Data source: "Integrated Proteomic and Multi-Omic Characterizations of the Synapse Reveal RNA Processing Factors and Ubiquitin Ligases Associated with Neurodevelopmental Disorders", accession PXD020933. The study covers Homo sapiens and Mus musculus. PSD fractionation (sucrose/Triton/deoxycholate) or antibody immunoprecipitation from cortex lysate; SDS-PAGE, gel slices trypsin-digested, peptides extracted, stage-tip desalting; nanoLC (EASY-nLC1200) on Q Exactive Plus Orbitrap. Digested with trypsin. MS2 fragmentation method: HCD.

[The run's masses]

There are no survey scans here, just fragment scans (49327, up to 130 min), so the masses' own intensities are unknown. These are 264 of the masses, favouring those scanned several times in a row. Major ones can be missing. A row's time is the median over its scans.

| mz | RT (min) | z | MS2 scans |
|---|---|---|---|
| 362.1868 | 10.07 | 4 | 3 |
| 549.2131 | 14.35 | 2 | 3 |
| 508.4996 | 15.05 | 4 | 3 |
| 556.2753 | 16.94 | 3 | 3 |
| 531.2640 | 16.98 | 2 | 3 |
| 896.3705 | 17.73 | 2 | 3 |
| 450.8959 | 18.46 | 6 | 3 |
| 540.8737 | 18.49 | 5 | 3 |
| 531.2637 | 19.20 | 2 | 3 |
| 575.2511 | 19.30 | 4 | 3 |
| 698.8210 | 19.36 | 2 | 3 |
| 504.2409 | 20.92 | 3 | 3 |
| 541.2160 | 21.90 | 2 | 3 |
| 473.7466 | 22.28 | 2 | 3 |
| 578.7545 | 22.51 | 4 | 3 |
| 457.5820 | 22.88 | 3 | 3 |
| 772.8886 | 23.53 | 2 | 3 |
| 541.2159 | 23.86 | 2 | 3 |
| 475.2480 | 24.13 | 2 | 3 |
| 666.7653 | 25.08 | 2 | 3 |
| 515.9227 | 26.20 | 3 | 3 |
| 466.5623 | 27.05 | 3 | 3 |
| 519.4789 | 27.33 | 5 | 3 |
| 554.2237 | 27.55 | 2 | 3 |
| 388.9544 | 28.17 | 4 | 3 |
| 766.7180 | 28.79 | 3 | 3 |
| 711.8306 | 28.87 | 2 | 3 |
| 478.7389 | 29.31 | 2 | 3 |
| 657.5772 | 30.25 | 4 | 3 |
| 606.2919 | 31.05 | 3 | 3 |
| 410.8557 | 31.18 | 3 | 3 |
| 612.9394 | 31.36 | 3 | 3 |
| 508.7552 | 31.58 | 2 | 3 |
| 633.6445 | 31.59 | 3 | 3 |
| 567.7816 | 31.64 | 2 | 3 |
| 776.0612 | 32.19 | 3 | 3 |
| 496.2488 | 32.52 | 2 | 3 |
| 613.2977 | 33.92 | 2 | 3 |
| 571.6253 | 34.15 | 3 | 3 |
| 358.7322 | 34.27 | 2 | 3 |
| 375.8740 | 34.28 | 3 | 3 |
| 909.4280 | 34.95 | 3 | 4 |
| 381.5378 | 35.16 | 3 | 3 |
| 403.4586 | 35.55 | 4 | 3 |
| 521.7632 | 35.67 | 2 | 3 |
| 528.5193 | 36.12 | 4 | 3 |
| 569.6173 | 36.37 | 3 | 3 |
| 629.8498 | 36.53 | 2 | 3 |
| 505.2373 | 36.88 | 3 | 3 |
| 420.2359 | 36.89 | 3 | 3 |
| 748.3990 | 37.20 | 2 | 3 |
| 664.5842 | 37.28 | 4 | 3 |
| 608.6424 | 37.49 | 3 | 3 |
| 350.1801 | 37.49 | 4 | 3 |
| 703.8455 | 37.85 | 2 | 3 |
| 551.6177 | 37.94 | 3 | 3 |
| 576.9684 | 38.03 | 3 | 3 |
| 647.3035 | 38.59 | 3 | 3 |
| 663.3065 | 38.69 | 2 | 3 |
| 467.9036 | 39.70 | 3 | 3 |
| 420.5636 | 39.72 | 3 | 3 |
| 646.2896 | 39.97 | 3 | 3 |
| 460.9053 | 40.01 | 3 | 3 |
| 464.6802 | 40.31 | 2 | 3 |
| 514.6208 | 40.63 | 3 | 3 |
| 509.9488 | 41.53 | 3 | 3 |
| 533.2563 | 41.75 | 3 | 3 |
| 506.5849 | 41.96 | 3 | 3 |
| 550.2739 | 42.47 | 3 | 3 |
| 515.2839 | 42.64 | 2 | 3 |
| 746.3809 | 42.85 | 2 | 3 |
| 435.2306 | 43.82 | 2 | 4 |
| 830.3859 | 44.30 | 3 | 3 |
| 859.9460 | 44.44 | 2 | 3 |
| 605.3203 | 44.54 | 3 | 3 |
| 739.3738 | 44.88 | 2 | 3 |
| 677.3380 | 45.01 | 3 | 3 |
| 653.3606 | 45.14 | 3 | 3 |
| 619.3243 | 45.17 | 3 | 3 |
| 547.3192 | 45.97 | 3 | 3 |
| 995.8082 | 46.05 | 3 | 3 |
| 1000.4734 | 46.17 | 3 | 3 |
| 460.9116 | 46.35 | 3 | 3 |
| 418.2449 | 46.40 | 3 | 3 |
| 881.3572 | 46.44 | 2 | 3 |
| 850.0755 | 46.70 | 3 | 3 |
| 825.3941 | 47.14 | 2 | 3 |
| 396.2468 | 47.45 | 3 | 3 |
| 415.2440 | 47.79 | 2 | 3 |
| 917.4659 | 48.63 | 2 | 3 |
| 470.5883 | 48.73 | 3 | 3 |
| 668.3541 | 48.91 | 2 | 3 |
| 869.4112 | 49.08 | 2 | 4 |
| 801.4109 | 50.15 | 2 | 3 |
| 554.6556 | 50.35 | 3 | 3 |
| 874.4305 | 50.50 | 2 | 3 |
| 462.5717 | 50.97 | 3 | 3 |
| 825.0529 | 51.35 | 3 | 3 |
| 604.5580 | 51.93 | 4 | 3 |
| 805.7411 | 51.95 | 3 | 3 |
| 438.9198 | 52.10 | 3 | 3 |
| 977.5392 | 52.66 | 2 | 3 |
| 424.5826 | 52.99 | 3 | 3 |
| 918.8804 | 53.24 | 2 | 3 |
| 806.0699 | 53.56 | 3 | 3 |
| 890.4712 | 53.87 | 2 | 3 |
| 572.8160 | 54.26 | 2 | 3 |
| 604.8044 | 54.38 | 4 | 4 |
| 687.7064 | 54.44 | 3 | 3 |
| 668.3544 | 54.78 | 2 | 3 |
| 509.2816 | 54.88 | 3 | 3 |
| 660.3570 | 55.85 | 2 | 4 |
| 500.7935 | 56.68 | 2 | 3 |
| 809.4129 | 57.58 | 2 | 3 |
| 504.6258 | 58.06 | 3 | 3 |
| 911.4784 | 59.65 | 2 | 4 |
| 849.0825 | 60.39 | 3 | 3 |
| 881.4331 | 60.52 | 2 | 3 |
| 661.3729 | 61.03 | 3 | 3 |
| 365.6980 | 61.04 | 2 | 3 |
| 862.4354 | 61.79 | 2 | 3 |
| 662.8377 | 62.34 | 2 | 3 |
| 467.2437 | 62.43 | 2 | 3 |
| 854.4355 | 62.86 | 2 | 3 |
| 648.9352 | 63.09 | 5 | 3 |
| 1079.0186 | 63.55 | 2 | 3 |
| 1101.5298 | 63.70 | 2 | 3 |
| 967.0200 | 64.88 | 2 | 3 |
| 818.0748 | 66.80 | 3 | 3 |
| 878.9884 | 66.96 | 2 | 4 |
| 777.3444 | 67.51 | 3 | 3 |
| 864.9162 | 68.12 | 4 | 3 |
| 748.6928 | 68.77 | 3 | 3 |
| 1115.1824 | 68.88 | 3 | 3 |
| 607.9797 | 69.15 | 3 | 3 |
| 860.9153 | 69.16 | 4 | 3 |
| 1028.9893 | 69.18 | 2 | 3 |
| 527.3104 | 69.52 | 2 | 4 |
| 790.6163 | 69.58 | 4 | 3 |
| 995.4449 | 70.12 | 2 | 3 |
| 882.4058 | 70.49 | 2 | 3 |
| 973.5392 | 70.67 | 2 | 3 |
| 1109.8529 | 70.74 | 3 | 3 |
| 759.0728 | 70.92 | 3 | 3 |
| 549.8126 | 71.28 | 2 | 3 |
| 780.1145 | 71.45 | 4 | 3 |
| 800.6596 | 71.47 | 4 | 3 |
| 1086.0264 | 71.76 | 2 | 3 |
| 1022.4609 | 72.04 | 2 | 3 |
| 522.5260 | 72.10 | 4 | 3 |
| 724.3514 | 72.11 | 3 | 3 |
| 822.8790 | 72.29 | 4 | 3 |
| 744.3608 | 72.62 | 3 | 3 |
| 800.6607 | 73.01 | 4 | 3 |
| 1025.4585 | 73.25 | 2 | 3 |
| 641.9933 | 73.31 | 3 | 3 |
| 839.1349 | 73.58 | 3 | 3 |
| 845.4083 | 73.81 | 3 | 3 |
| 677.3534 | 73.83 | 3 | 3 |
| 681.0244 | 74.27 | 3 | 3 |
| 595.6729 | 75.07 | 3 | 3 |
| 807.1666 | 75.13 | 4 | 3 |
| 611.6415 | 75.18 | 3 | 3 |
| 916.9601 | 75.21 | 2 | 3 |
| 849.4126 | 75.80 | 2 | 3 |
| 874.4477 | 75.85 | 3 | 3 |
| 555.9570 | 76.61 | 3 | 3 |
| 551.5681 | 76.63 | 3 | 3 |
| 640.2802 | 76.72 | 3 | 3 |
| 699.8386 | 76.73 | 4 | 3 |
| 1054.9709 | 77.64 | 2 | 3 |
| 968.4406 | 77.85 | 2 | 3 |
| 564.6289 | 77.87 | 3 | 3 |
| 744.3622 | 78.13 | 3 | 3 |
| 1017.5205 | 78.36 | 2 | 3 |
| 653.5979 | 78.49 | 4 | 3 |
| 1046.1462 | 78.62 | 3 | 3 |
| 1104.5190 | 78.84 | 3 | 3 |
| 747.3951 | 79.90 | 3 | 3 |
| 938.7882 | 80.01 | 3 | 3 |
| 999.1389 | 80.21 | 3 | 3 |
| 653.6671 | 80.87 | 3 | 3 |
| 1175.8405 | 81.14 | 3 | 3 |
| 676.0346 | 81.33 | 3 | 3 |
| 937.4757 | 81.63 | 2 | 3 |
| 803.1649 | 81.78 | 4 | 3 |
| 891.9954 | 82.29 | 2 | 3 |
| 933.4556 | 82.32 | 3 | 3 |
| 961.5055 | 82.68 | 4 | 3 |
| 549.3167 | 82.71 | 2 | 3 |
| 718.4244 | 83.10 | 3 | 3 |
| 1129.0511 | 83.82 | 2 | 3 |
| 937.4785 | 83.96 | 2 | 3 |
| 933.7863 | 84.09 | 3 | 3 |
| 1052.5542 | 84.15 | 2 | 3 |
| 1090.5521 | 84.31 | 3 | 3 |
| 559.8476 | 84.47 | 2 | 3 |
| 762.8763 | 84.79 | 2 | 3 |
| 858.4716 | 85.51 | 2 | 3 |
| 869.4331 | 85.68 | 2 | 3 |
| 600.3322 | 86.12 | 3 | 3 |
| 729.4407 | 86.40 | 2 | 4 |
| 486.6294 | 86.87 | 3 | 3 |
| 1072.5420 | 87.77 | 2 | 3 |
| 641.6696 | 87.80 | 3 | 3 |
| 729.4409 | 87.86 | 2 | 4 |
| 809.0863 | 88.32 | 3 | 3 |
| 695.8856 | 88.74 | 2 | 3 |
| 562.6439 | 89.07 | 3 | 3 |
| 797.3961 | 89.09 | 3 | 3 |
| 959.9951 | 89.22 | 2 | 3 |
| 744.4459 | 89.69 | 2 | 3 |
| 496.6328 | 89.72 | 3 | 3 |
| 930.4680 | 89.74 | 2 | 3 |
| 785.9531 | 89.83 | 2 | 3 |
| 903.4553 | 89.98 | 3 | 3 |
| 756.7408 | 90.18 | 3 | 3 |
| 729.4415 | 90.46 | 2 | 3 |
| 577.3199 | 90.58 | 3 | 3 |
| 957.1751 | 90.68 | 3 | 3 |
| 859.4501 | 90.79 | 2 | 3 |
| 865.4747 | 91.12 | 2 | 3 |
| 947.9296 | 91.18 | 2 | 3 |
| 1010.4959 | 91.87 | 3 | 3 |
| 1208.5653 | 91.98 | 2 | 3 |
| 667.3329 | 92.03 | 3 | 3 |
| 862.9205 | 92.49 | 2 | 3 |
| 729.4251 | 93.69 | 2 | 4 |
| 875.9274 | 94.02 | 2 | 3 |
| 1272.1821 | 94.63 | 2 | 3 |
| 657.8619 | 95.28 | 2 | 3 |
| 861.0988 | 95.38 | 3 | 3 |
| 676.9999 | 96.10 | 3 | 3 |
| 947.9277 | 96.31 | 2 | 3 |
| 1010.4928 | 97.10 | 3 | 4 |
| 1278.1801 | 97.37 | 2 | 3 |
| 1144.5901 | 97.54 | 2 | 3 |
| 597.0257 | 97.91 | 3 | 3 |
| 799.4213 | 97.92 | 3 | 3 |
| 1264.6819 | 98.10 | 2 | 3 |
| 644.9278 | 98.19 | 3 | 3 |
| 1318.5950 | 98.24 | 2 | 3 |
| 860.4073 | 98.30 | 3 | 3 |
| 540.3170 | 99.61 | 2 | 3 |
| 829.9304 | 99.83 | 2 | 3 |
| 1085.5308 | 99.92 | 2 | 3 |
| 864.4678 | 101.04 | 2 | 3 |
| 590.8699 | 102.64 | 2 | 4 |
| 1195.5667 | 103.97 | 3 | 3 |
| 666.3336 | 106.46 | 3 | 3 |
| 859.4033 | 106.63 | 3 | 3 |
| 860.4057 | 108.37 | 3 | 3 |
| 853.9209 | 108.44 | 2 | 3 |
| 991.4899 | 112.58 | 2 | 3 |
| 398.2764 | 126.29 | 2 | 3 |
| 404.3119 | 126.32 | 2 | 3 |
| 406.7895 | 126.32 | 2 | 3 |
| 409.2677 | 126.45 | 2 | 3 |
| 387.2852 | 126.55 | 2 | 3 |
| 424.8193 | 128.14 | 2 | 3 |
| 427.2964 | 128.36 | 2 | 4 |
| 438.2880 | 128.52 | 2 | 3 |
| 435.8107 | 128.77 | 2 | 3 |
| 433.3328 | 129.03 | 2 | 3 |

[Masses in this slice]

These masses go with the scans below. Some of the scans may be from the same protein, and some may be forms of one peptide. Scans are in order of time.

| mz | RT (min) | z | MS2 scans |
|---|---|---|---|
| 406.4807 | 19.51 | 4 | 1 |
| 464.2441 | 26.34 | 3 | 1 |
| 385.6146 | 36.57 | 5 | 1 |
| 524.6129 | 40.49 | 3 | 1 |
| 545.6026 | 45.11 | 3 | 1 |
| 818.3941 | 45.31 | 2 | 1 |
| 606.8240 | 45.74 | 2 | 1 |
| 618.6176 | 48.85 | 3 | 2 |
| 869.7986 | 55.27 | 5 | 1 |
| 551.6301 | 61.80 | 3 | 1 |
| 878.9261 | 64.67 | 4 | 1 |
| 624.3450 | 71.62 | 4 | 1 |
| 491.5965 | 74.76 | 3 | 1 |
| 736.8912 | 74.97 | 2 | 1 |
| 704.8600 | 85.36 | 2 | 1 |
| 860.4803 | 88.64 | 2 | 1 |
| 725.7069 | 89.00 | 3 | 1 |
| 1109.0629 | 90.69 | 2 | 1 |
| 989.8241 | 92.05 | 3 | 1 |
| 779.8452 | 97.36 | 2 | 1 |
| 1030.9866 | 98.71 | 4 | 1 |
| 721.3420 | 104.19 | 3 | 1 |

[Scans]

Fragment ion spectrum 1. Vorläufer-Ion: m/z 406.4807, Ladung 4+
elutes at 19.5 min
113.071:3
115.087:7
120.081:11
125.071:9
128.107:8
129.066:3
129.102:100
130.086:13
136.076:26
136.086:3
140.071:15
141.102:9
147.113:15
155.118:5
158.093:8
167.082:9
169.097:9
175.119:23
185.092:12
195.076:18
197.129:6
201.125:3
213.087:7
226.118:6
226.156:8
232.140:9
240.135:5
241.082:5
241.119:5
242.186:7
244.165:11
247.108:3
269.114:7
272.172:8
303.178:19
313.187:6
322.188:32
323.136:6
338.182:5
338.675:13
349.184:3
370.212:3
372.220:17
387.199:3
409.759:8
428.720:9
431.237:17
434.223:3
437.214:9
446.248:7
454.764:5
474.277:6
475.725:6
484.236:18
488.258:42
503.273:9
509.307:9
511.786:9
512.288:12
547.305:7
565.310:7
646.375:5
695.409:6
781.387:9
Ion assignments:
m/z 175.12: y1
m/z 232.14: y2
m/z 303.18: y3
m/z 431.24: y5
m/z 488.26: y6
m/z 242.19: b2
m/z 454.76: b8^2
m/z 511.79: b9^2
m/z 158.09: y1-17
m/z 446.25: b8-17^2
m/z 503.27: b9-17^2
m/z 313.19: PKS internal
Proposed sequence: KLPKSEPQNLGGAAGR, probability 0.99
Source protein: Ras-related protein Rab-5B (RAB5B, P61020)

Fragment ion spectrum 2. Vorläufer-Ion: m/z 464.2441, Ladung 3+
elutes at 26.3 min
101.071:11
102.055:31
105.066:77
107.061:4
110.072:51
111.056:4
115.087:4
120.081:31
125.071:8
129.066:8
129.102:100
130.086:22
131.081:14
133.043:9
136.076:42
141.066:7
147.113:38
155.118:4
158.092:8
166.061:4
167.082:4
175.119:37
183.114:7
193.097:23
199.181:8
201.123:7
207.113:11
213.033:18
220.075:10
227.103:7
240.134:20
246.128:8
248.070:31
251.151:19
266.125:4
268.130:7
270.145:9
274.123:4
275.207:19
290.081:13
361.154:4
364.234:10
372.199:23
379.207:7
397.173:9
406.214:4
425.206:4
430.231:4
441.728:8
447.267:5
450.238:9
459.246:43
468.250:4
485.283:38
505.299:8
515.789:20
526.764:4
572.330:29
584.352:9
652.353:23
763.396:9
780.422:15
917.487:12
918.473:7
Ion assignments:
m/z 147.11: y1
m/z 275.21: y2
m/z 505.30: y4
m/z 780.42: y6
m/z 917.49: y7
m/z 459.25: y7^2
m/z 515.79: y8^2
m/z 572.33: y9^2
m/z 652.35: y10^2
m/z 248.07: b2
m/z 361.15: b3
m/z 129.10: y1-18
m/z 130.09: y1-17
m/z 763.40: y6-17
m/z 450.24: y7-18^2
m/z 220.08: a2
m/z 364.23: LLH internal
m/z 379.21: LHQ internal
m/z 101.07: imm(Q)
m/z 102.06: imm(E)
m/z 110.07: imm(H)
m/z 120.08: imm(F)
m/z 133.04: imm(C(cam))
Proposed sequence: SC(+57.02)LLHQFTEKK, probability 0.99
Source protein: Ras-related protein Rab-14 (RAB14, P61106)

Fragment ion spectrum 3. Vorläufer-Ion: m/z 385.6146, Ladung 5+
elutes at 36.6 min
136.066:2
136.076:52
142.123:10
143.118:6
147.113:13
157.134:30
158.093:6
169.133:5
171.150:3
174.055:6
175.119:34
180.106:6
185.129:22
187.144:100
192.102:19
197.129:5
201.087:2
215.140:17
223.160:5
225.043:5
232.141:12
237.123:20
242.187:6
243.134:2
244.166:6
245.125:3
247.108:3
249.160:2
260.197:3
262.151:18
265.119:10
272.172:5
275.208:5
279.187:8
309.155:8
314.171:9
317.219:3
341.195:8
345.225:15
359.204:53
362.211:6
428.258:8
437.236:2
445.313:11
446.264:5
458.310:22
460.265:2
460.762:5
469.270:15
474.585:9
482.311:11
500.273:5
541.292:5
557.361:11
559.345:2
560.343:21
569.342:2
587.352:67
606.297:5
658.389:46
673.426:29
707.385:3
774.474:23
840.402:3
Ion assignments:
m/z 175.12: y1
m/z 262.15: y2
m/z 359.20: y3
m/z 180.11: y3^2
m/z 242.19: b2
m/z 707.39: b6
m/z 541.29: b9^2
m/z 158.09: y1-17
m/z 245.13: y2-17
m/z 341.20: y3-18
Proposed sequence: IKVDNHLFNKENLPSR, probability 0.90
Source protein: Phosphatidylinositol 5-phosphate 4-kinase type-2 beta (PIP4K2B, P78356)

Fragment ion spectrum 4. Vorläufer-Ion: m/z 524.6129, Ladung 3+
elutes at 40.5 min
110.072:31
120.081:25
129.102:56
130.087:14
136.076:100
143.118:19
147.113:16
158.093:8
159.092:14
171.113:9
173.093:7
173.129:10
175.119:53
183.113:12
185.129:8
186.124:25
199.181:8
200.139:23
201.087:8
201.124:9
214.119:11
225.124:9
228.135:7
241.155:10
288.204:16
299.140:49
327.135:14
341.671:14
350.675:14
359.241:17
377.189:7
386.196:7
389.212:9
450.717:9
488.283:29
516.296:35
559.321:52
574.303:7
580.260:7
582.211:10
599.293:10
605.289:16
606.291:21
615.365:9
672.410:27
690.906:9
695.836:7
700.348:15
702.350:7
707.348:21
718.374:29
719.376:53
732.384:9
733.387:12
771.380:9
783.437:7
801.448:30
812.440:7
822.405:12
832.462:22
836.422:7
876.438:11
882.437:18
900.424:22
Ion assignments:
m/z 175.12: y1
m/z 288.20: y2
m/z 359.24: y3
m/z 488.28: y4
m/z 559.32: y5
m/z 672.41: y6
m/z 801.45: y7
m/z 599.29: b5
m/z 700.35: b6
m/z 350.68: b6^2
m/z 771.38: b7
m/z 386.20: b7^2
m/z 900.42: b8
m/z 450.72: b8^2
m/z 158.09: y1-17
m/z 783.44: y7-18
m/z 341.67: b6-18^2
m/z 377.19: b7-18^2
m/z 836.42: b8-64
m/z 171.11: a2
Proposed sequence: TPRPM(+15.99)TAELAEALR, probability 0.99
Source protein: Contactin-associated protein 1 (CNTNAP1, P78357)

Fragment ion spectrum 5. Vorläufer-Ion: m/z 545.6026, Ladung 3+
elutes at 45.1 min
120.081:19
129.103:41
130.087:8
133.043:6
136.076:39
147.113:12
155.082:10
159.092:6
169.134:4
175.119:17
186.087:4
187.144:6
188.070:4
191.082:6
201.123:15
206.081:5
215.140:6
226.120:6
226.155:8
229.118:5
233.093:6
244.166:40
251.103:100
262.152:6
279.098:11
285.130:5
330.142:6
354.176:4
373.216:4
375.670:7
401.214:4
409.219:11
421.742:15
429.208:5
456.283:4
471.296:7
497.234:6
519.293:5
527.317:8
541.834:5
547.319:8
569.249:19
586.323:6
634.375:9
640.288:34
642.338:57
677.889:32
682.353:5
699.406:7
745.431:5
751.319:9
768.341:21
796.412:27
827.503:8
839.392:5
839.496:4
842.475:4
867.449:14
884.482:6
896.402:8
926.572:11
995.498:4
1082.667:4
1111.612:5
Ion assignments:
m/z 175.12: y1
m/z 262.15: y2
m/z 409.22: y3
m/z 569.25: y4
m/z 285.13: y4^2
m/z 640.29: y5
m/z 768.34: y6
m/z 839.39: y7
m/z 896.40: y8
m/z 497.23: y9^2
m/z 527.32: b4
m/z 642.34: b5
m/z 796.41: b7
m/z 867.45: b8
m/z 995.50: b9
m/z 751.32: y6-17
m/z 375.67: y6-18^2
m/z 226.12: PGA internal
m/z 354.18: PGAQ internal
m/z 120.08: imm(F)
m/z 133.04: imm(C(cam))
m/z 159.09: imm(W)
Proposed sequence: RLWADPGAQAC(+57.02)FSR, probability 0.99
Source protein: Guanine nucleotide-binding protein G(z) subunit alpha (GNAZ, P19086)
Apparently also in the isolation window: DYSGQGVVKLDVQPK (3+), giving y1 147.11, y2 244.17, b2 279.10, y4 471.30, y5 586.32, y6 699.41, y7 827.50, y8 926.57, y10 1082.67

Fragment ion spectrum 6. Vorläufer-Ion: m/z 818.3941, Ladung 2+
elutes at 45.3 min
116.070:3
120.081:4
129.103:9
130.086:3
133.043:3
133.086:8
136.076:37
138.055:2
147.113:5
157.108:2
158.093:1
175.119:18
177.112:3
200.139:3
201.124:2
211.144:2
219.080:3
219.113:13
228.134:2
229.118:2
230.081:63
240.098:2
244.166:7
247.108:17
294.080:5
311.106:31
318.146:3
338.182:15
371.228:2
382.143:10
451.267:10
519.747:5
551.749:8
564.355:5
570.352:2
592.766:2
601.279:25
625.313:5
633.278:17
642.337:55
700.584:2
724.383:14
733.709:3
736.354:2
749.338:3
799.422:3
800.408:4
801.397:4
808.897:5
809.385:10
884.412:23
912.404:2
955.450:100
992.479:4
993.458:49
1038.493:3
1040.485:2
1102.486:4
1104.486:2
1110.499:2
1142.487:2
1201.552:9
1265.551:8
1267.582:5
Ion assignments:
m/z 175.12: y1
m/z 993.46: y9
m/z 642.34: b5
m/z 157.11: y1-18
m/z 158.09: y1-17
m/z 625.31: b5-17
m/z 808.90: p-18^2
m/z 809.39: p-17^2
m/z 120.08: imm(F)
m/z 133.04: imm(C(cam))
Proposed sequence: RLWADPGAQAC(+57.02)FSR picked at isotope +1, probability 0.30
Source protein: Guanine nucleotide-binding protein G(z) subunit alpha (GNAZ, P19086), if the peptide is right

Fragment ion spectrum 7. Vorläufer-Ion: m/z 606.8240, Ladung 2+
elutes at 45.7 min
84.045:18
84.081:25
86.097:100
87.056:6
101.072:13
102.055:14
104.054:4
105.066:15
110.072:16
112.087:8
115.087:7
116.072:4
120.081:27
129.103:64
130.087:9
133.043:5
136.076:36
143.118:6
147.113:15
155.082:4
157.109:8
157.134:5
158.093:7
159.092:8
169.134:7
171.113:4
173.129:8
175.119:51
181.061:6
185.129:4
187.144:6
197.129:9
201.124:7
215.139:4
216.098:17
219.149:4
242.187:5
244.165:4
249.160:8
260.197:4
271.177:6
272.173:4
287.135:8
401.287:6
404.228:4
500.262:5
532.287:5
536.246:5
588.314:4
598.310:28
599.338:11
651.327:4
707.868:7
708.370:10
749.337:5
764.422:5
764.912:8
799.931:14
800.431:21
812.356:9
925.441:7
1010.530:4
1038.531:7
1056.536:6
Ion assignments:
m/z 175.12: y1
m/z 401.29: y3
m/z 1056.54: y8
m/z 536.25: b4
m/z 812.36: b6
m/z 925.44: b7
m/z 1038.53: b8
m/z 157.11: y1-18
m/z 158.09: y1-17
m/z 271.18: y2-17
m/z 1010.53: a8
m/z 598.31: p-17^2
m/z 84.05: imm(E-18)
m/z 86.10: imm(L/I)
m/z 102.06: imm(E)
m/z 112.09: imm(R-17)
m/z 120.08: imm(F)
m/z 136.08: imm(Y)
Proposed sequence: RYSEFELLR, probability 0.99
Source protein: Sorting nexin-4 (SNX4, O95219)

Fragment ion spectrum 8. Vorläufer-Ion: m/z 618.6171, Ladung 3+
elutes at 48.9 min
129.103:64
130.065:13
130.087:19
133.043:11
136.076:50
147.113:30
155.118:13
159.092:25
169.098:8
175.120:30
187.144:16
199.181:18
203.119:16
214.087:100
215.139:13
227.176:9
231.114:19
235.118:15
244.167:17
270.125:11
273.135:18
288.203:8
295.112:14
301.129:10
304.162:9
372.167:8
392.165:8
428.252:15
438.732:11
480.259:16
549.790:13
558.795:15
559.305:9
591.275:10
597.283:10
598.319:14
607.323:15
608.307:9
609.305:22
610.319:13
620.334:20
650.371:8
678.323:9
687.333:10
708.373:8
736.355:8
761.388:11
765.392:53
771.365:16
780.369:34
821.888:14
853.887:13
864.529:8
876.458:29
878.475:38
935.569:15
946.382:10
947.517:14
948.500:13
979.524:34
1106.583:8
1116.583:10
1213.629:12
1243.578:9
Ion assignments:
m/z 175.12: y1
m/z 480.26: y4
m/z 609.31: y5
m/z 708.37: y6
m/z 765.39: y7
m/z 878.48: y8
m/z 979.52: y9
m/z 1116.58: y10
m/z 558.80: y10^2
m/z 1213.63: y11
m/z 607.32: y11^2
m/z 687.33: y12^2
m/z 780.37: y14^2
m/z 853.89: y15^2
m/z 295.11: b2
m/z 549.79: y10-18^2
m/z 598.32: y11-18^2
m/z 771.37: y14-18^2
m/z 821.89: y15-64^2
m/z 231.11: b2-64
m/z 597.28: p-64^3
m/z 133.04: imm(C(cam))
Proposed sequence: FM(+15.99)ADC(+57.02)PHTIGVEFGTR, probability 0.99
Source protein: Ras-related protein Rab-14 (RAB14, P61106)

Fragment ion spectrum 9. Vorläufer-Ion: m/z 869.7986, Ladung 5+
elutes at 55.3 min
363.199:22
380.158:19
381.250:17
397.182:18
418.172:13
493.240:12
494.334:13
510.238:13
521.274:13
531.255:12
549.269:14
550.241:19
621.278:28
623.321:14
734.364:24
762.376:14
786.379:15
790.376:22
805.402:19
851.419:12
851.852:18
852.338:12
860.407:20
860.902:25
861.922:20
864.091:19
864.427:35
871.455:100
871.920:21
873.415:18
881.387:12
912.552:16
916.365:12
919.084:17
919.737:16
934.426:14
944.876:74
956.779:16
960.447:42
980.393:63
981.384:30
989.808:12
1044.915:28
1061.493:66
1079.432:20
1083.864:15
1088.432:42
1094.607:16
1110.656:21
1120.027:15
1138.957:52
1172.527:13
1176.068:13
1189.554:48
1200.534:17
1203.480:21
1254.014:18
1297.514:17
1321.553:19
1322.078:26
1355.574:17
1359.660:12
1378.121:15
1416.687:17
Ion assignments:
m/z 762.38: y6
m/z 934.43: y8
m/z 1200.53: y10
m/z 851.85: y14^2
m/z 916.37: y15^2
m/z 944.88: y16^2
m/z 980.39: y17^2
m/z 1044.92: y18^2
m/z 1088.43: y19^2
m/z 1138.96: y20^2
m/z 1203.48: y21^2
m/z 1254.01: y22^2
m/z 1297.51: y23^2
m/z 912.55: b8
m/z 1110.66: b10
m/z 1079.43: y19-18^2
Proposed sequence: LILDVEKTPTPLMANDSTETSEAGEEEEDHEGDSENKER, probability 0.90
Source protein: Synaptic vesicle membrane protein VAT-1 homolog-like (VAT1L, Q9HCJ6)

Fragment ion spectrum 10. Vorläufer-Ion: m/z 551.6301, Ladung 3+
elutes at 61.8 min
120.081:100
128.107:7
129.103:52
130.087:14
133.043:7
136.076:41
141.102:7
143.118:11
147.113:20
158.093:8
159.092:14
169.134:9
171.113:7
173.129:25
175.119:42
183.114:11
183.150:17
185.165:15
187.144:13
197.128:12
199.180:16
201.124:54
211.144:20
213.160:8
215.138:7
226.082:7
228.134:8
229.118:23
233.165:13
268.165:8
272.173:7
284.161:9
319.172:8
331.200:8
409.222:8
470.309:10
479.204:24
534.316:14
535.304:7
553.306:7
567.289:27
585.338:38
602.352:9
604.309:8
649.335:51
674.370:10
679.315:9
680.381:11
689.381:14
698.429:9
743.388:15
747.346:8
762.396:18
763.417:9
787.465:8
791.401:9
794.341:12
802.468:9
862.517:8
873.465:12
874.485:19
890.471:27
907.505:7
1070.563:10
Ion assignments:
m/z 175.12: y1
m/z 649.34: y5
m/z 743.39: b7
m/z 158.09: y1-17
m/z 470.31: y4-64
m/z 585.34: y5-64
m/z 211.14: b2-17
m/z 141.10: b3-18^2
m/z 120.08: imm(F)
m/z 133.04: imm(C(cam))
Proposed sequence: VKAC(+57.02)GLNFIDLM(+15.99)VR picked at isotope +1, probability 0.90
Source protein: Synaptic vesicle membrane protein VAT-1 homolog-like (VAT1L, Q9HCJ6)

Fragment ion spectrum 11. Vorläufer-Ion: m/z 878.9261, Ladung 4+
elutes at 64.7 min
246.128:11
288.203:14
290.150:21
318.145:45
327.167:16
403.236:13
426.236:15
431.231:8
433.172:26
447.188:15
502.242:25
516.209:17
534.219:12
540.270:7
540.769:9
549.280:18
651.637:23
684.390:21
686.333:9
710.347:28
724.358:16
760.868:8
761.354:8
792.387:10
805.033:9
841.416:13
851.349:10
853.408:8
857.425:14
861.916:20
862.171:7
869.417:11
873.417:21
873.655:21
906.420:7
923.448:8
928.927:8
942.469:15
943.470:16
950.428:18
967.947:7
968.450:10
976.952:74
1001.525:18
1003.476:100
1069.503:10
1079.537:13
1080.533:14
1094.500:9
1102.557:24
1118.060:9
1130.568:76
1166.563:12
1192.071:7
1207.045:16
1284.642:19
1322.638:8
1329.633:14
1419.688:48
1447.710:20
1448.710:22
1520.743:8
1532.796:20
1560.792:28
Ion assignments:
m/z 549.28: y5
m/z 686.33: y6
m/z 906.42: y8
m/z 1003.48: y9
m/z 502.24: y9^2
m/z 1102.56: y10
m/z 1322.64: y12
m/z 1419.69: y13
m/z 710.35: y13^2
m/z 1520.74: y14
m/z 760.87: y14^2
m/z 976.95: y18^2
m/z 651.64: y18^3
m/z 1192.07: y22^2
m/z 684.39: b6
m/z 1001.53: b9
m/z 1130.57: b10
m/z 1284.64: b12
m/z 1447.71: b13
m/z 724.36: b13^2
m/z 1560.79: b14
m/z 967.95: y18-18^2
m/z 968.45: y18-17^2
m/z 1532.80: a14
m/z 318.15: PGY internal
m/z 431.23: PGYI internal
m/z 433.17: PGYD internal
m/z 447.19: PGYE internal
m/z 534.22: PGYDT internal
m/z 1448.71: b13 13C
Proposed sequence: MLSRPVPGYEPGYIPGYDTPGYVPGYHGPGYR, probability 0.90
Source protein: Contactin-associated protein 1 (CNTNAP1, P78357)

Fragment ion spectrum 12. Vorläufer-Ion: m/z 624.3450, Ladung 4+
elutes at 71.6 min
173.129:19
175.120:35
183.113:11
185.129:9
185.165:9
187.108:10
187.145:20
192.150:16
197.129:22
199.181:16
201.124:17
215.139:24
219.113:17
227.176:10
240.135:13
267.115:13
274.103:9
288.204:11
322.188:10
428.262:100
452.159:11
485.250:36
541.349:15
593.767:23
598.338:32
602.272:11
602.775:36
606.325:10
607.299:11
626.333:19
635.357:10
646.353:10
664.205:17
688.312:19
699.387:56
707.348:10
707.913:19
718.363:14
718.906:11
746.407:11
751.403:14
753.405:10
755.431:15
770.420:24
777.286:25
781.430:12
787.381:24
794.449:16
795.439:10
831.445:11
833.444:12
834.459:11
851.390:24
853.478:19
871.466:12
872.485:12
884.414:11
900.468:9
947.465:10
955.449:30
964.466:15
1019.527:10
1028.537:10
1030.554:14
Ion assignments:
m/z 175.12: y1
m/z 322.19: y2
m/z 485.25: y3
m/z 598.34: y4
m/z 699.39: y5
m/z 770.42: y6
m/z 871.47: y7
m/z 201.12: b2
m/z 688.31: b6
m/z 787.38: b7
m/z 900.47: b8
m/z 1028.54: b9
m/z 635.36: b11^2
m/z 753.41: y6-17
m/z 183.11: b2-18
m/z 173.13: a2
Proposed sequence: SLKDEDVLQKLPVGTTATLYFR, probability 0.99
Source protein: Very-long-chain enoyl-CoA reductase (TECR, Q9NZ01)

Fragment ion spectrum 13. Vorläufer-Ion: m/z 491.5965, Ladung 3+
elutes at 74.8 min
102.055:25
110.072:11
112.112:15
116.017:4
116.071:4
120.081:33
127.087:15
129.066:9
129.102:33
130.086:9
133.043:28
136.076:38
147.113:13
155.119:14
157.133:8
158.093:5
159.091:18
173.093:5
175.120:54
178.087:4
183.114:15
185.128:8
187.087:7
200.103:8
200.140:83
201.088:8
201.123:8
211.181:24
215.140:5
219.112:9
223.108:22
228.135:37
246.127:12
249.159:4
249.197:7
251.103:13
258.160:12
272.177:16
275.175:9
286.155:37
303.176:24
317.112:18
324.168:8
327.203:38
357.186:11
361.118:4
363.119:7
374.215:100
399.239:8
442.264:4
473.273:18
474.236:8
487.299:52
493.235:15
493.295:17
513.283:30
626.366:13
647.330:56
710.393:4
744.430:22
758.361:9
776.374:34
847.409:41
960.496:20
Ion assignments:
m/z 175.12: y1
m/z 303.18: y2
m/z 374.22: y3
m/z 487.30: y4
m/z 647.33: y5
m/z 324.17: y5^2
m/z 776.37: y6
m/z 847.41: y7
m/z 960.50: y8
m/z 228.14: b2
m/z 327.20: b3
m/z 513.28: b4
m/z 626.37: b5
m/z 158.09: y1-17
m/z 286.16: y2-17
m/z 357.19: y3-17
m/z 758.36: y6-18
m/z 200.14: a2
m/z 157.13: IA-28 internal
m/z 173.09: AE-28 internal
m/z 185.13: IA internal
m/z 200.10: AQ internal
m/z 201.09: AE internal
m/z 361.12: AEC(+57.02) internal
m/z 399.24: IVW internal
m/z 102.06: imm(E)
m/z 133.04: imm(C(cam))
m/z 159.09: imm(W)
Proposed sequence: NIVWIAEC(+57.02)IAQR, probability 0.99
Source protein: V-type proton ATPase subunit d 1 (ATP6V0D1, P61421)

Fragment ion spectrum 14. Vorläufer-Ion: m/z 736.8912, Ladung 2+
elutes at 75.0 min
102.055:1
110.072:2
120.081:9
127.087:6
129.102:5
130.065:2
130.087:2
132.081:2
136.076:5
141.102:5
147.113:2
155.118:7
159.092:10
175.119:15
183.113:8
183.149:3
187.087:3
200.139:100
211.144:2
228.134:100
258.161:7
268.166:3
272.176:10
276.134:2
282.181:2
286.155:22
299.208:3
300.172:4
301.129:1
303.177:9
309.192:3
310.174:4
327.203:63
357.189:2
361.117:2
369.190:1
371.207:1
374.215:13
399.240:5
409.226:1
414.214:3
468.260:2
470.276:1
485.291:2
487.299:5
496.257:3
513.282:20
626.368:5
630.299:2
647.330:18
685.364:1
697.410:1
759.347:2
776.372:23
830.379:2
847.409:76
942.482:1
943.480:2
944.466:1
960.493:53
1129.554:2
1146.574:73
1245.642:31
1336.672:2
Same neutral mass as scan 13, at another charge and at about the same time. Shared peaks include scan 13's y1, y2, y3, y4, y5, y6, y7 and y8.
Ion assignments:
m/z 175.12: y1
m/z 303.18: y2
m/z 374.22: y3
m/z 487.30: y4
m/z 647.33: y5
m/z 776.37: y6
m/z 847.41: y7
m/z 960.49: y8
m/z 1146.57: y9
m/z 1245.64: y10
m/z 228.13: b2
m/z 327.20: b3
m/z 513.28: b4
m/z 626.37: b5
m/z 697.41: b6
m/z 286.16: y2-17
m/z 357.19: y3-17
m/z 470.28: y4-17
m/z 630.30: y5-17
m/z 759.35: y6-17
m/z 830.38: y7-17
m/z 942.48: y8-18
m/z 1129.55: y9-17
m/z 309.19: b3-18
m/z 310.17: b3-17
m/z 496.26: b4-17
m/z 200.14: a2
m/z 299.21: a3
m/z 485.29: a4
m/z 272.18: WI-28 internal
m/z 300.17: WI internal
m/z 361.12: AEC(+57.02) internal
m/z 371.21: WIA internal
m/z 399.24: IVW internal
m/z 102.06: imm(E)
m/z 159.09: imm(W)
Proposed sequence: NIVWIAEC(+57.02)IAQR, probability 0.99
Source protein: V-type proton ATPase subunit d 1 (ATP6V0D1, P61421)

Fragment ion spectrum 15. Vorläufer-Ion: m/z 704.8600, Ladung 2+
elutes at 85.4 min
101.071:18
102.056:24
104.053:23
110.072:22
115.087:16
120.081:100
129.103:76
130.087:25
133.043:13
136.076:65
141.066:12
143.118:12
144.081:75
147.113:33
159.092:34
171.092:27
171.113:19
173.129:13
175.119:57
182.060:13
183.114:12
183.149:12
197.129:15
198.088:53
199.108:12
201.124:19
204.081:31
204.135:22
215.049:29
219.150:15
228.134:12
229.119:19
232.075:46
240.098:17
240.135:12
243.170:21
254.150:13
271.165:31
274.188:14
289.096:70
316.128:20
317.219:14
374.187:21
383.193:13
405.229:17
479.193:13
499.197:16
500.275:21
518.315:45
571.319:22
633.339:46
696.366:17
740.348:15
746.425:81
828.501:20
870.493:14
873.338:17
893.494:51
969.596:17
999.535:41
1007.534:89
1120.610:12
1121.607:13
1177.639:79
Ion assignments:
m/z 175.12: y1
m/z 274.19: y2
m/z 405.23: y3
m/z 518.32: y4
m/z 633.34: y5
m/z 746.43: y6
m/z 893.49: y7
m/z 1007.53: y8
m/z 1120.61: y9
m/z 1177.64: y10
m/z 232.08: b2
m/z 289.10: b3
m/z 499.20: b5-17
m/z 204.08: a2
m/z 143.12: GL-28 internal
m/z 171.11: GL internal
m/z 201.12: ID-28 internal
m/z 228.13: LN internal
m/z 229.12: ID internal
m/z 104.05: imm(M)
m/z 120.08: imm(F)
m/z 133.04: imm(C(cam))
m/z 1121.61: y9 13C
Proposed sequence: AC(+57.02)GLNFIDLMVR, probability 0.99
Source protein: Synaptic vesicle membrane protein VAT-1 homolog-like (VAT1L, Q9HCJ6)

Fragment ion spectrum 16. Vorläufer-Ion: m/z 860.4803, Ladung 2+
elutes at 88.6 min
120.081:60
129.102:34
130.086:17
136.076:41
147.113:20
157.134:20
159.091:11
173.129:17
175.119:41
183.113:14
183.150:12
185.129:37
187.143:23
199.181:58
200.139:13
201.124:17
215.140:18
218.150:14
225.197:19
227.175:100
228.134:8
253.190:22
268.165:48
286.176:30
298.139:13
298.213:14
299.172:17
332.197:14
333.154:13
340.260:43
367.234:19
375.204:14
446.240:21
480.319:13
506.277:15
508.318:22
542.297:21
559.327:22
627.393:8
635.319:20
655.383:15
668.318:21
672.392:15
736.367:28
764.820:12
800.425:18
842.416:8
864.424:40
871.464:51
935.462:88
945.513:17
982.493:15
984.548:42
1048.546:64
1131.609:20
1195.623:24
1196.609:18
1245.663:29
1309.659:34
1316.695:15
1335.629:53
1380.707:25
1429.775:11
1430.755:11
Ion assignments:
m/z 175.12: y1
m/z 506.28: y4
m/z 635.32: y5
m/z 736.37: y6
m/z 864.42: y7
m/z 935.46: y8
m/z 1048.55: y9
m/z 1195.62: y10
m/z 1309.66: y11
m/z 1380.71: y12
m/z 227.18: b2
m/z 340.26: b3
m/z 800.43: y7-64
m/z 871.46: y8-64
m/z 984.55: y9-64
m/z 1245.66: y11-64
m/z 1316.70: y12-64
m/z 1429.78: y13-64
m/z 508.32: b5-17
m/z 655.38: b6-17
m/z 199.18: a2
m/z 157.13: LA-28 internal
m/z 185.13: LA internal
m/z 298.21: LLA internal
m/z 299.17: LAN internal
m/z 332.20: FLA internal
m/z 333.15: ANF internal
m/z 375.20: NFL internal
m/z 446.24: LANF internal
m/z 120.08: imm(F)
Proposed sequence: ILLANFLAQTEALM(+15.99)R, probability 0.99
Source protein: Glucose-6-phosphate isomerase (GPI, P06744)

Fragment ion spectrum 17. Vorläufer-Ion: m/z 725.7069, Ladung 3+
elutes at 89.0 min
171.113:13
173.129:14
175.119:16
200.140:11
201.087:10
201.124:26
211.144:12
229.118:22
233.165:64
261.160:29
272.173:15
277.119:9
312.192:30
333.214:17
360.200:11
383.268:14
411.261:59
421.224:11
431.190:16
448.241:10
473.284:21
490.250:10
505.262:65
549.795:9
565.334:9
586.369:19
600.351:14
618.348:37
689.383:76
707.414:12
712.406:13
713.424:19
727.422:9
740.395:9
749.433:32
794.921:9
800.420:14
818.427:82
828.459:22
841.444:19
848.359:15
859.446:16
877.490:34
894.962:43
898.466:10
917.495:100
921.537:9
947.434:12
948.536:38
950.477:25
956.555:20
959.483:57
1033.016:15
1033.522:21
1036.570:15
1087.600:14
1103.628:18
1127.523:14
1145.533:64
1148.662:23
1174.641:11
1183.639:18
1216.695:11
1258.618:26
Ion assignments:
m/z 333.21: y3
m/z 448.24: y4
m/z 505.26: y5
m/z 618.35: y6
m/z 689.38: y7
m/z 818.43: y8
m/z 917.50: y9
m/z 1087.60: y11
m/z 1174.64: y12
m/z 312.19: b3
m/z 411.26: b4
m/z 565.33: b6
m/z 712.41: b7
m/z 841.44: b8
m/z 1145.53: b11
m/z 1258.62: b12
m/z 800.42: y8-18
m/z 1127.52: b11-18
m/z 171.11: a2
m/z 383.27: a4
m/z 201.09: EA internal
m/z 201.12: VE-28 internal
m/z 211.14: PL internal
m/z 229.12: VE internal
m/z 277.12: FE internal
m/z 431.19: PGFE internal
Proposed sequence: TPLVPGFEC(+57.02)SGIVEALGDSVK, probability 0.99
Source protein: Synaptic vesicle membrane protein VAT-1 homolog-like (VAT1L, Q9HCJ6)
Apparently also in the isolation window: QVTITGSAASISLAQYLINAR (3+), giving y1 175.12, y3 360.20, y4 473.28, y5 586.37, y6 749.43, y7 877.49

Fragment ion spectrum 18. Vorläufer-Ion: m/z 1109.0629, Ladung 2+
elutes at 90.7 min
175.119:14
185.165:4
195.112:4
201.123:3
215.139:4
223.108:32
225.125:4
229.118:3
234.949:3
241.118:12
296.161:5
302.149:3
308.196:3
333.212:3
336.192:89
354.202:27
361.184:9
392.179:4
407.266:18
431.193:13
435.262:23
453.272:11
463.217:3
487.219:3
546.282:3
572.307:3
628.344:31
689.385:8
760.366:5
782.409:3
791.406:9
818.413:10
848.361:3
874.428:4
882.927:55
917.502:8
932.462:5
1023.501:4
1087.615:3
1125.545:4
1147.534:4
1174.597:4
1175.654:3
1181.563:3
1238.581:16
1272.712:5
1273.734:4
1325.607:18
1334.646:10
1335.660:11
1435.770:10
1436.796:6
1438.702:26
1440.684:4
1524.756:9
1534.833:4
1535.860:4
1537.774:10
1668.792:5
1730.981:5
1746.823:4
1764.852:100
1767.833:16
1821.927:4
Ion assignments:
m/z 333.21: y3
m/z 689.39: y7
m/z 818.41: y8
m/z 917.50: y9
m/z 1087.62: y11
m/z 1334.65: y13
m/z 1764.85: y17
m/z 882.93: y17^2
m/z 932.46: y18^2
m/z 241.12: b2
m/z 354.20: b3
m/z 453.27: b4
m/z 1746.82: y17-18
m/z 874.43: y17-17^2
m/z 223.11: b2-18
m/z 336.19: b3-18
m/z 435.26: b4-18
m/z 201.12: VE-28 internal
m/z 229.12: VE internal
m/z 302.15: PGF internal
m/z 407.27: PLVP internal
m/z 431.19: PGFE internal
m/z 1335.66: y13 13C
Proposed sequence: (+42.01)-TPLVPGFEC(+57.02)SGIVEALGDSVK, probability 0.40
Source protein: Synaptic vesicle membrane protein VAT-1 homolog-like (VAT1L, Q9HCJ6), if the peptide is right

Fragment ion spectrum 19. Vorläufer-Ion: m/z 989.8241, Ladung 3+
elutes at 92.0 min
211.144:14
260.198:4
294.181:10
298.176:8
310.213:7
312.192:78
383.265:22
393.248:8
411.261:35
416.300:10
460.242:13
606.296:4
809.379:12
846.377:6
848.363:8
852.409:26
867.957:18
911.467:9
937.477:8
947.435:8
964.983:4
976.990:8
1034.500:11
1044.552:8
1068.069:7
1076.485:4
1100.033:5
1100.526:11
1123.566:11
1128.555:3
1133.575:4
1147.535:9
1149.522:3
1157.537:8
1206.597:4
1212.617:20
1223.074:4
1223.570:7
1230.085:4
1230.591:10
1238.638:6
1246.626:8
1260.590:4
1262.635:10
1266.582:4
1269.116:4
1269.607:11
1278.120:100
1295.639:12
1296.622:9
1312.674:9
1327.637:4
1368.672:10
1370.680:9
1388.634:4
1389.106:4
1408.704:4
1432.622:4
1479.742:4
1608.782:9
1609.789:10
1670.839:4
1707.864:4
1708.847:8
Ion assignments:
m/z 809.38: y7
m/z 937.48: y8
m/z 1123.57: y10
m/z 1295.64: y12
m/z 1408.70: y13
m/z 1479.74: y14
m/z 1608.78: y15
m/z 1707.86: y16
m/z 1278.12: y24^2
m/z 1327.64: y25^2
m/z 312.19: b3
m/z 411.26: b4
m/z 1670.84: b16
m/z 460.24: y8-18^2
m/z 1269.12: y24-18^2
m/z 1269.61: y24-17^2
m/z 294.18: b3-18
m/z 393.25: b4-18
m/z 383.27: a4
m/z 211.14: PL internal
m/z 310.21: PLV internal
m/z 1609.79: y15 13C
Proposed sequence: TPLVPGFEC(+57.02)SGIVEALGDSVKGYEIGDR picked at isotope +2, probability 0.90
Source protein: Synaptic vesicle membrane protein VAT-1 homolog-like (VAT1L, Q9HCJ6)

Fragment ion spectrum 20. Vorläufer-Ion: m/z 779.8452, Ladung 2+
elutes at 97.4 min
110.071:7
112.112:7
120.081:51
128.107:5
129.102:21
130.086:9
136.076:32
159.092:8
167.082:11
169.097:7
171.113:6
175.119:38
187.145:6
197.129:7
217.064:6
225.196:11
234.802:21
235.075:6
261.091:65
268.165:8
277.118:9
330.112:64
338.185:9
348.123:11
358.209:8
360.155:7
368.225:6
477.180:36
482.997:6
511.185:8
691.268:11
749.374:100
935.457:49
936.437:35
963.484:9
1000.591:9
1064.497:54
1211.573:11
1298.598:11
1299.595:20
Ion assignments:
m/z 175.12: y1
m/z 338.19: y2
m/z 749.37: y5
m/z 935.46: y6
m/z 1064.50: y7
m/z 1211.57: y8
m/z 1298.60: y9
m/z 261.09: b2
m/z 348.12: b3
m/z 330.11: b3-18
m/z 477.18: b4-18
m/z 217.06: M(+15.99)S-18 internal
m/z 235.08: M(+15.99)S internal
m/z 277.12: FE internal
m/z 511.19: M(+15.99)SFE internal
m/z 120.08: imm(F)
m/z 136.08: imm(Y)
m/z 159.09: imm(W)
Proposed sequence: (+42.01)-AM(+15.99)SFEWPWQYR, probability 0.99
Source protein: Vacuolar protein-sorting-associated protein 25 (VPS25, Q9BRG1)

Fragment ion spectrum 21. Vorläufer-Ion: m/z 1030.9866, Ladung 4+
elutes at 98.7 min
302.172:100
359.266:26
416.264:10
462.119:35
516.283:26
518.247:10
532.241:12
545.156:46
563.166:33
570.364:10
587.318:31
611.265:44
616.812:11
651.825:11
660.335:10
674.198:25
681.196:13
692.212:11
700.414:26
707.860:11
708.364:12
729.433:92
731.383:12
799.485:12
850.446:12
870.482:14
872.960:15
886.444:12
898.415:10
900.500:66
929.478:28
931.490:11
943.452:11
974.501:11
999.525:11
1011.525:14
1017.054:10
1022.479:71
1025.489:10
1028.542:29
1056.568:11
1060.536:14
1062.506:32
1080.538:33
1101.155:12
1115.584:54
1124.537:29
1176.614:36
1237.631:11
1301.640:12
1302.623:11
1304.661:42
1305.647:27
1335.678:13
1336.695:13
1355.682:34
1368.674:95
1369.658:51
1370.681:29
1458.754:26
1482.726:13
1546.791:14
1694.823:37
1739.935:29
Ion assignments:
m/z 359.27: y3
m/z 729.43: y6
m/z 900.50: y8
m/z 1115.58: y10
m/z 1335.68: y12
m/z 1482.73: y13
m/z 1694.82: y15
m/z 516.28: b5
m/z 587.32: b6
m/z 1022.48: b9
m/z 1011.53: y9-17
m/z 1301.64: b12-18
m/z 1302.62: b12-17
Proposed sequence: GPVYVAC(+57.02)QFPISLLQAC(+57.02)SGM(+15.99)NDPDFGYSQGNPC(+57.02)ILVK picked at isotope +2, probability 0.80 or GPVYVAC(+57.02)QFPISLLQAC(+57.02)SGM(+15.99)N(+0.98)DPDFGYSQGNPC(+57.02)ILVK picked at isotope +1, probability 0.10
Source protein: Sodium/potassium-transporting ATPase subunit beta-3 (ATP1B3, P54709)

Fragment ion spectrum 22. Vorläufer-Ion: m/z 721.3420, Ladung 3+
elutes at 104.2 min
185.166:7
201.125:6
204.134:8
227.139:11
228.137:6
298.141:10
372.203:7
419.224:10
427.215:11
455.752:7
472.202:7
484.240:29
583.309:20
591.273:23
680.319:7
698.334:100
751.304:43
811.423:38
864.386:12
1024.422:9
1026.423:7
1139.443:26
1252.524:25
Ion assignments:
m/z 204.13: y2
m/z 419.22: y4
m/z 591.27: y6
m/z 751.30: y7
m/z 864.39: y8
m/z 1024.42: y9
m/z 1139.44: y10
m/z 1252.52: y11
m/z 227.14: b2
m/z 427.22: b4
m/z 484.24: b5
m/z 583.31: b6
m/z 698.33: b7
m/z 811.42: b8
m/z 680.32: b7-18
Proposed sequence: (+26.02)-ISAEGVDIVLDC(+57.02)LC(+57.02)GDNTGK, probability 0.90
Source protein: Synaptic vesicle membrane protein VAT-1 homolog-like (VAT1L, Q9HCJ6)

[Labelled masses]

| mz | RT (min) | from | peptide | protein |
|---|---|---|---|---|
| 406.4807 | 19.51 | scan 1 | KLPKSEPQNLGGAAGR | RAB5B |
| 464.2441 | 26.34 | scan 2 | SC(+57.02)LLHQFTEKK | RAB14 |
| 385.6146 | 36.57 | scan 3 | IKVDNHLFNKENLPSR | PIP4K2B |
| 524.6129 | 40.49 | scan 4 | TPRPM(+15.99)TAELAEALR | CNTNAP1 |
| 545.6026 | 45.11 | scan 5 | RLWADPGAQAC(+57.02)FSR | GNAZ |
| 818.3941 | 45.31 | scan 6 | RLWADPGAQAC(+57.02)FSR picked at isotope +1 (only a guess) | GNAZ, if the peptide is right |
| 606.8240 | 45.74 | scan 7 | RYSEFELLR | SNX4 |
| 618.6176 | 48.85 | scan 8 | FM(+15.99)ADC(+57.02)PHTIGVEFGTR | RAB14 |
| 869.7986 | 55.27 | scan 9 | LILDVEKTPTPLMANDSTETSEAGEEEEDHEGDSENKER | VAT1L |
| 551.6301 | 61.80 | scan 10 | VKAC(+57.02)GLNFIDLM(+15.99)VR picked at isotope +1 | VAT1L |
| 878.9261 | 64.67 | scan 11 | MLSRPVPGYEPGYIPGYDTPGYVPGYHGPGYR | CNTNAP1 |
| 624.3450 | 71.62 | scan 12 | SLKDEDVLQKLPVGTTATLYFR | TECR |
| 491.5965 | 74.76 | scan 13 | NIVWIAEC(+57.02)IAQR | ATP6V0D1 |
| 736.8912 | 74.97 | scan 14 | NIVWIAEC(+57.02)IAQR | ATP6V0D1 |
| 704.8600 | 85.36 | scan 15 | AC(+57.02)GLNFIDLMVR | VAT1L |
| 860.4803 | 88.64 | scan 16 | ILLANFLAQTEALM(+15.99)R | GPI |
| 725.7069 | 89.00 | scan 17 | TPLVPGFEC(+57.02)SGIVEALGDSVK | VAT1L |
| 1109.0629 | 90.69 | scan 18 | (+42.01)-TPLVPGFEC(+57.02)SGIVEALGDSVK (only a guess) | VAT1L, if the peptide is right |
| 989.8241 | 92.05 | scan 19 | TPLVPGFEC(+57.02)SGIVEALGDSVKGYEIGDR picked at isotope +2 | VAT1L |
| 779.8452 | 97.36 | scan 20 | (+42.01)-AM(+15.99)SFEWPWQYR | VPS25 |
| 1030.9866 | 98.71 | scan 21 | GPVYVAC(+57.02)QFPISLLQAC(+57.02)SGM(+15.99)NDPDFGYSQGNPC(+57.02)ILVK picked at isotope +2 (uncertain) | ATP1B3 |
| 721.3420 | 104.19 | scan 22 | (+26.02)-ISAEGVDIVLDC(+57.02)LC(+57.02)GDNTGK | VAT1L |

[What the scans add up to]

- Scans 2 and 8: 2 peptides of Ras-related protein Rab-14 (RAB14, P61106). These scans cover residues 25-51 of its 215 residues.
- Scans 4 and 11: 2 peptides of Contactin-associated protein 1 (CNTNAP1, P78357). These scans cover residues 1027-1058 and 1227-1240 of its 1384 residues.
- Scans 9, 10, 15, 17, 19 and 22: 6 peptides of Synaptic vesicle membrane protein VAT-1 homolog-like (VAT1L, Q9HCJ6). These scans cover residues 75-88, 98-125, 242-261 and 376-414 of its 419 residues. Scan 18 may belong here too.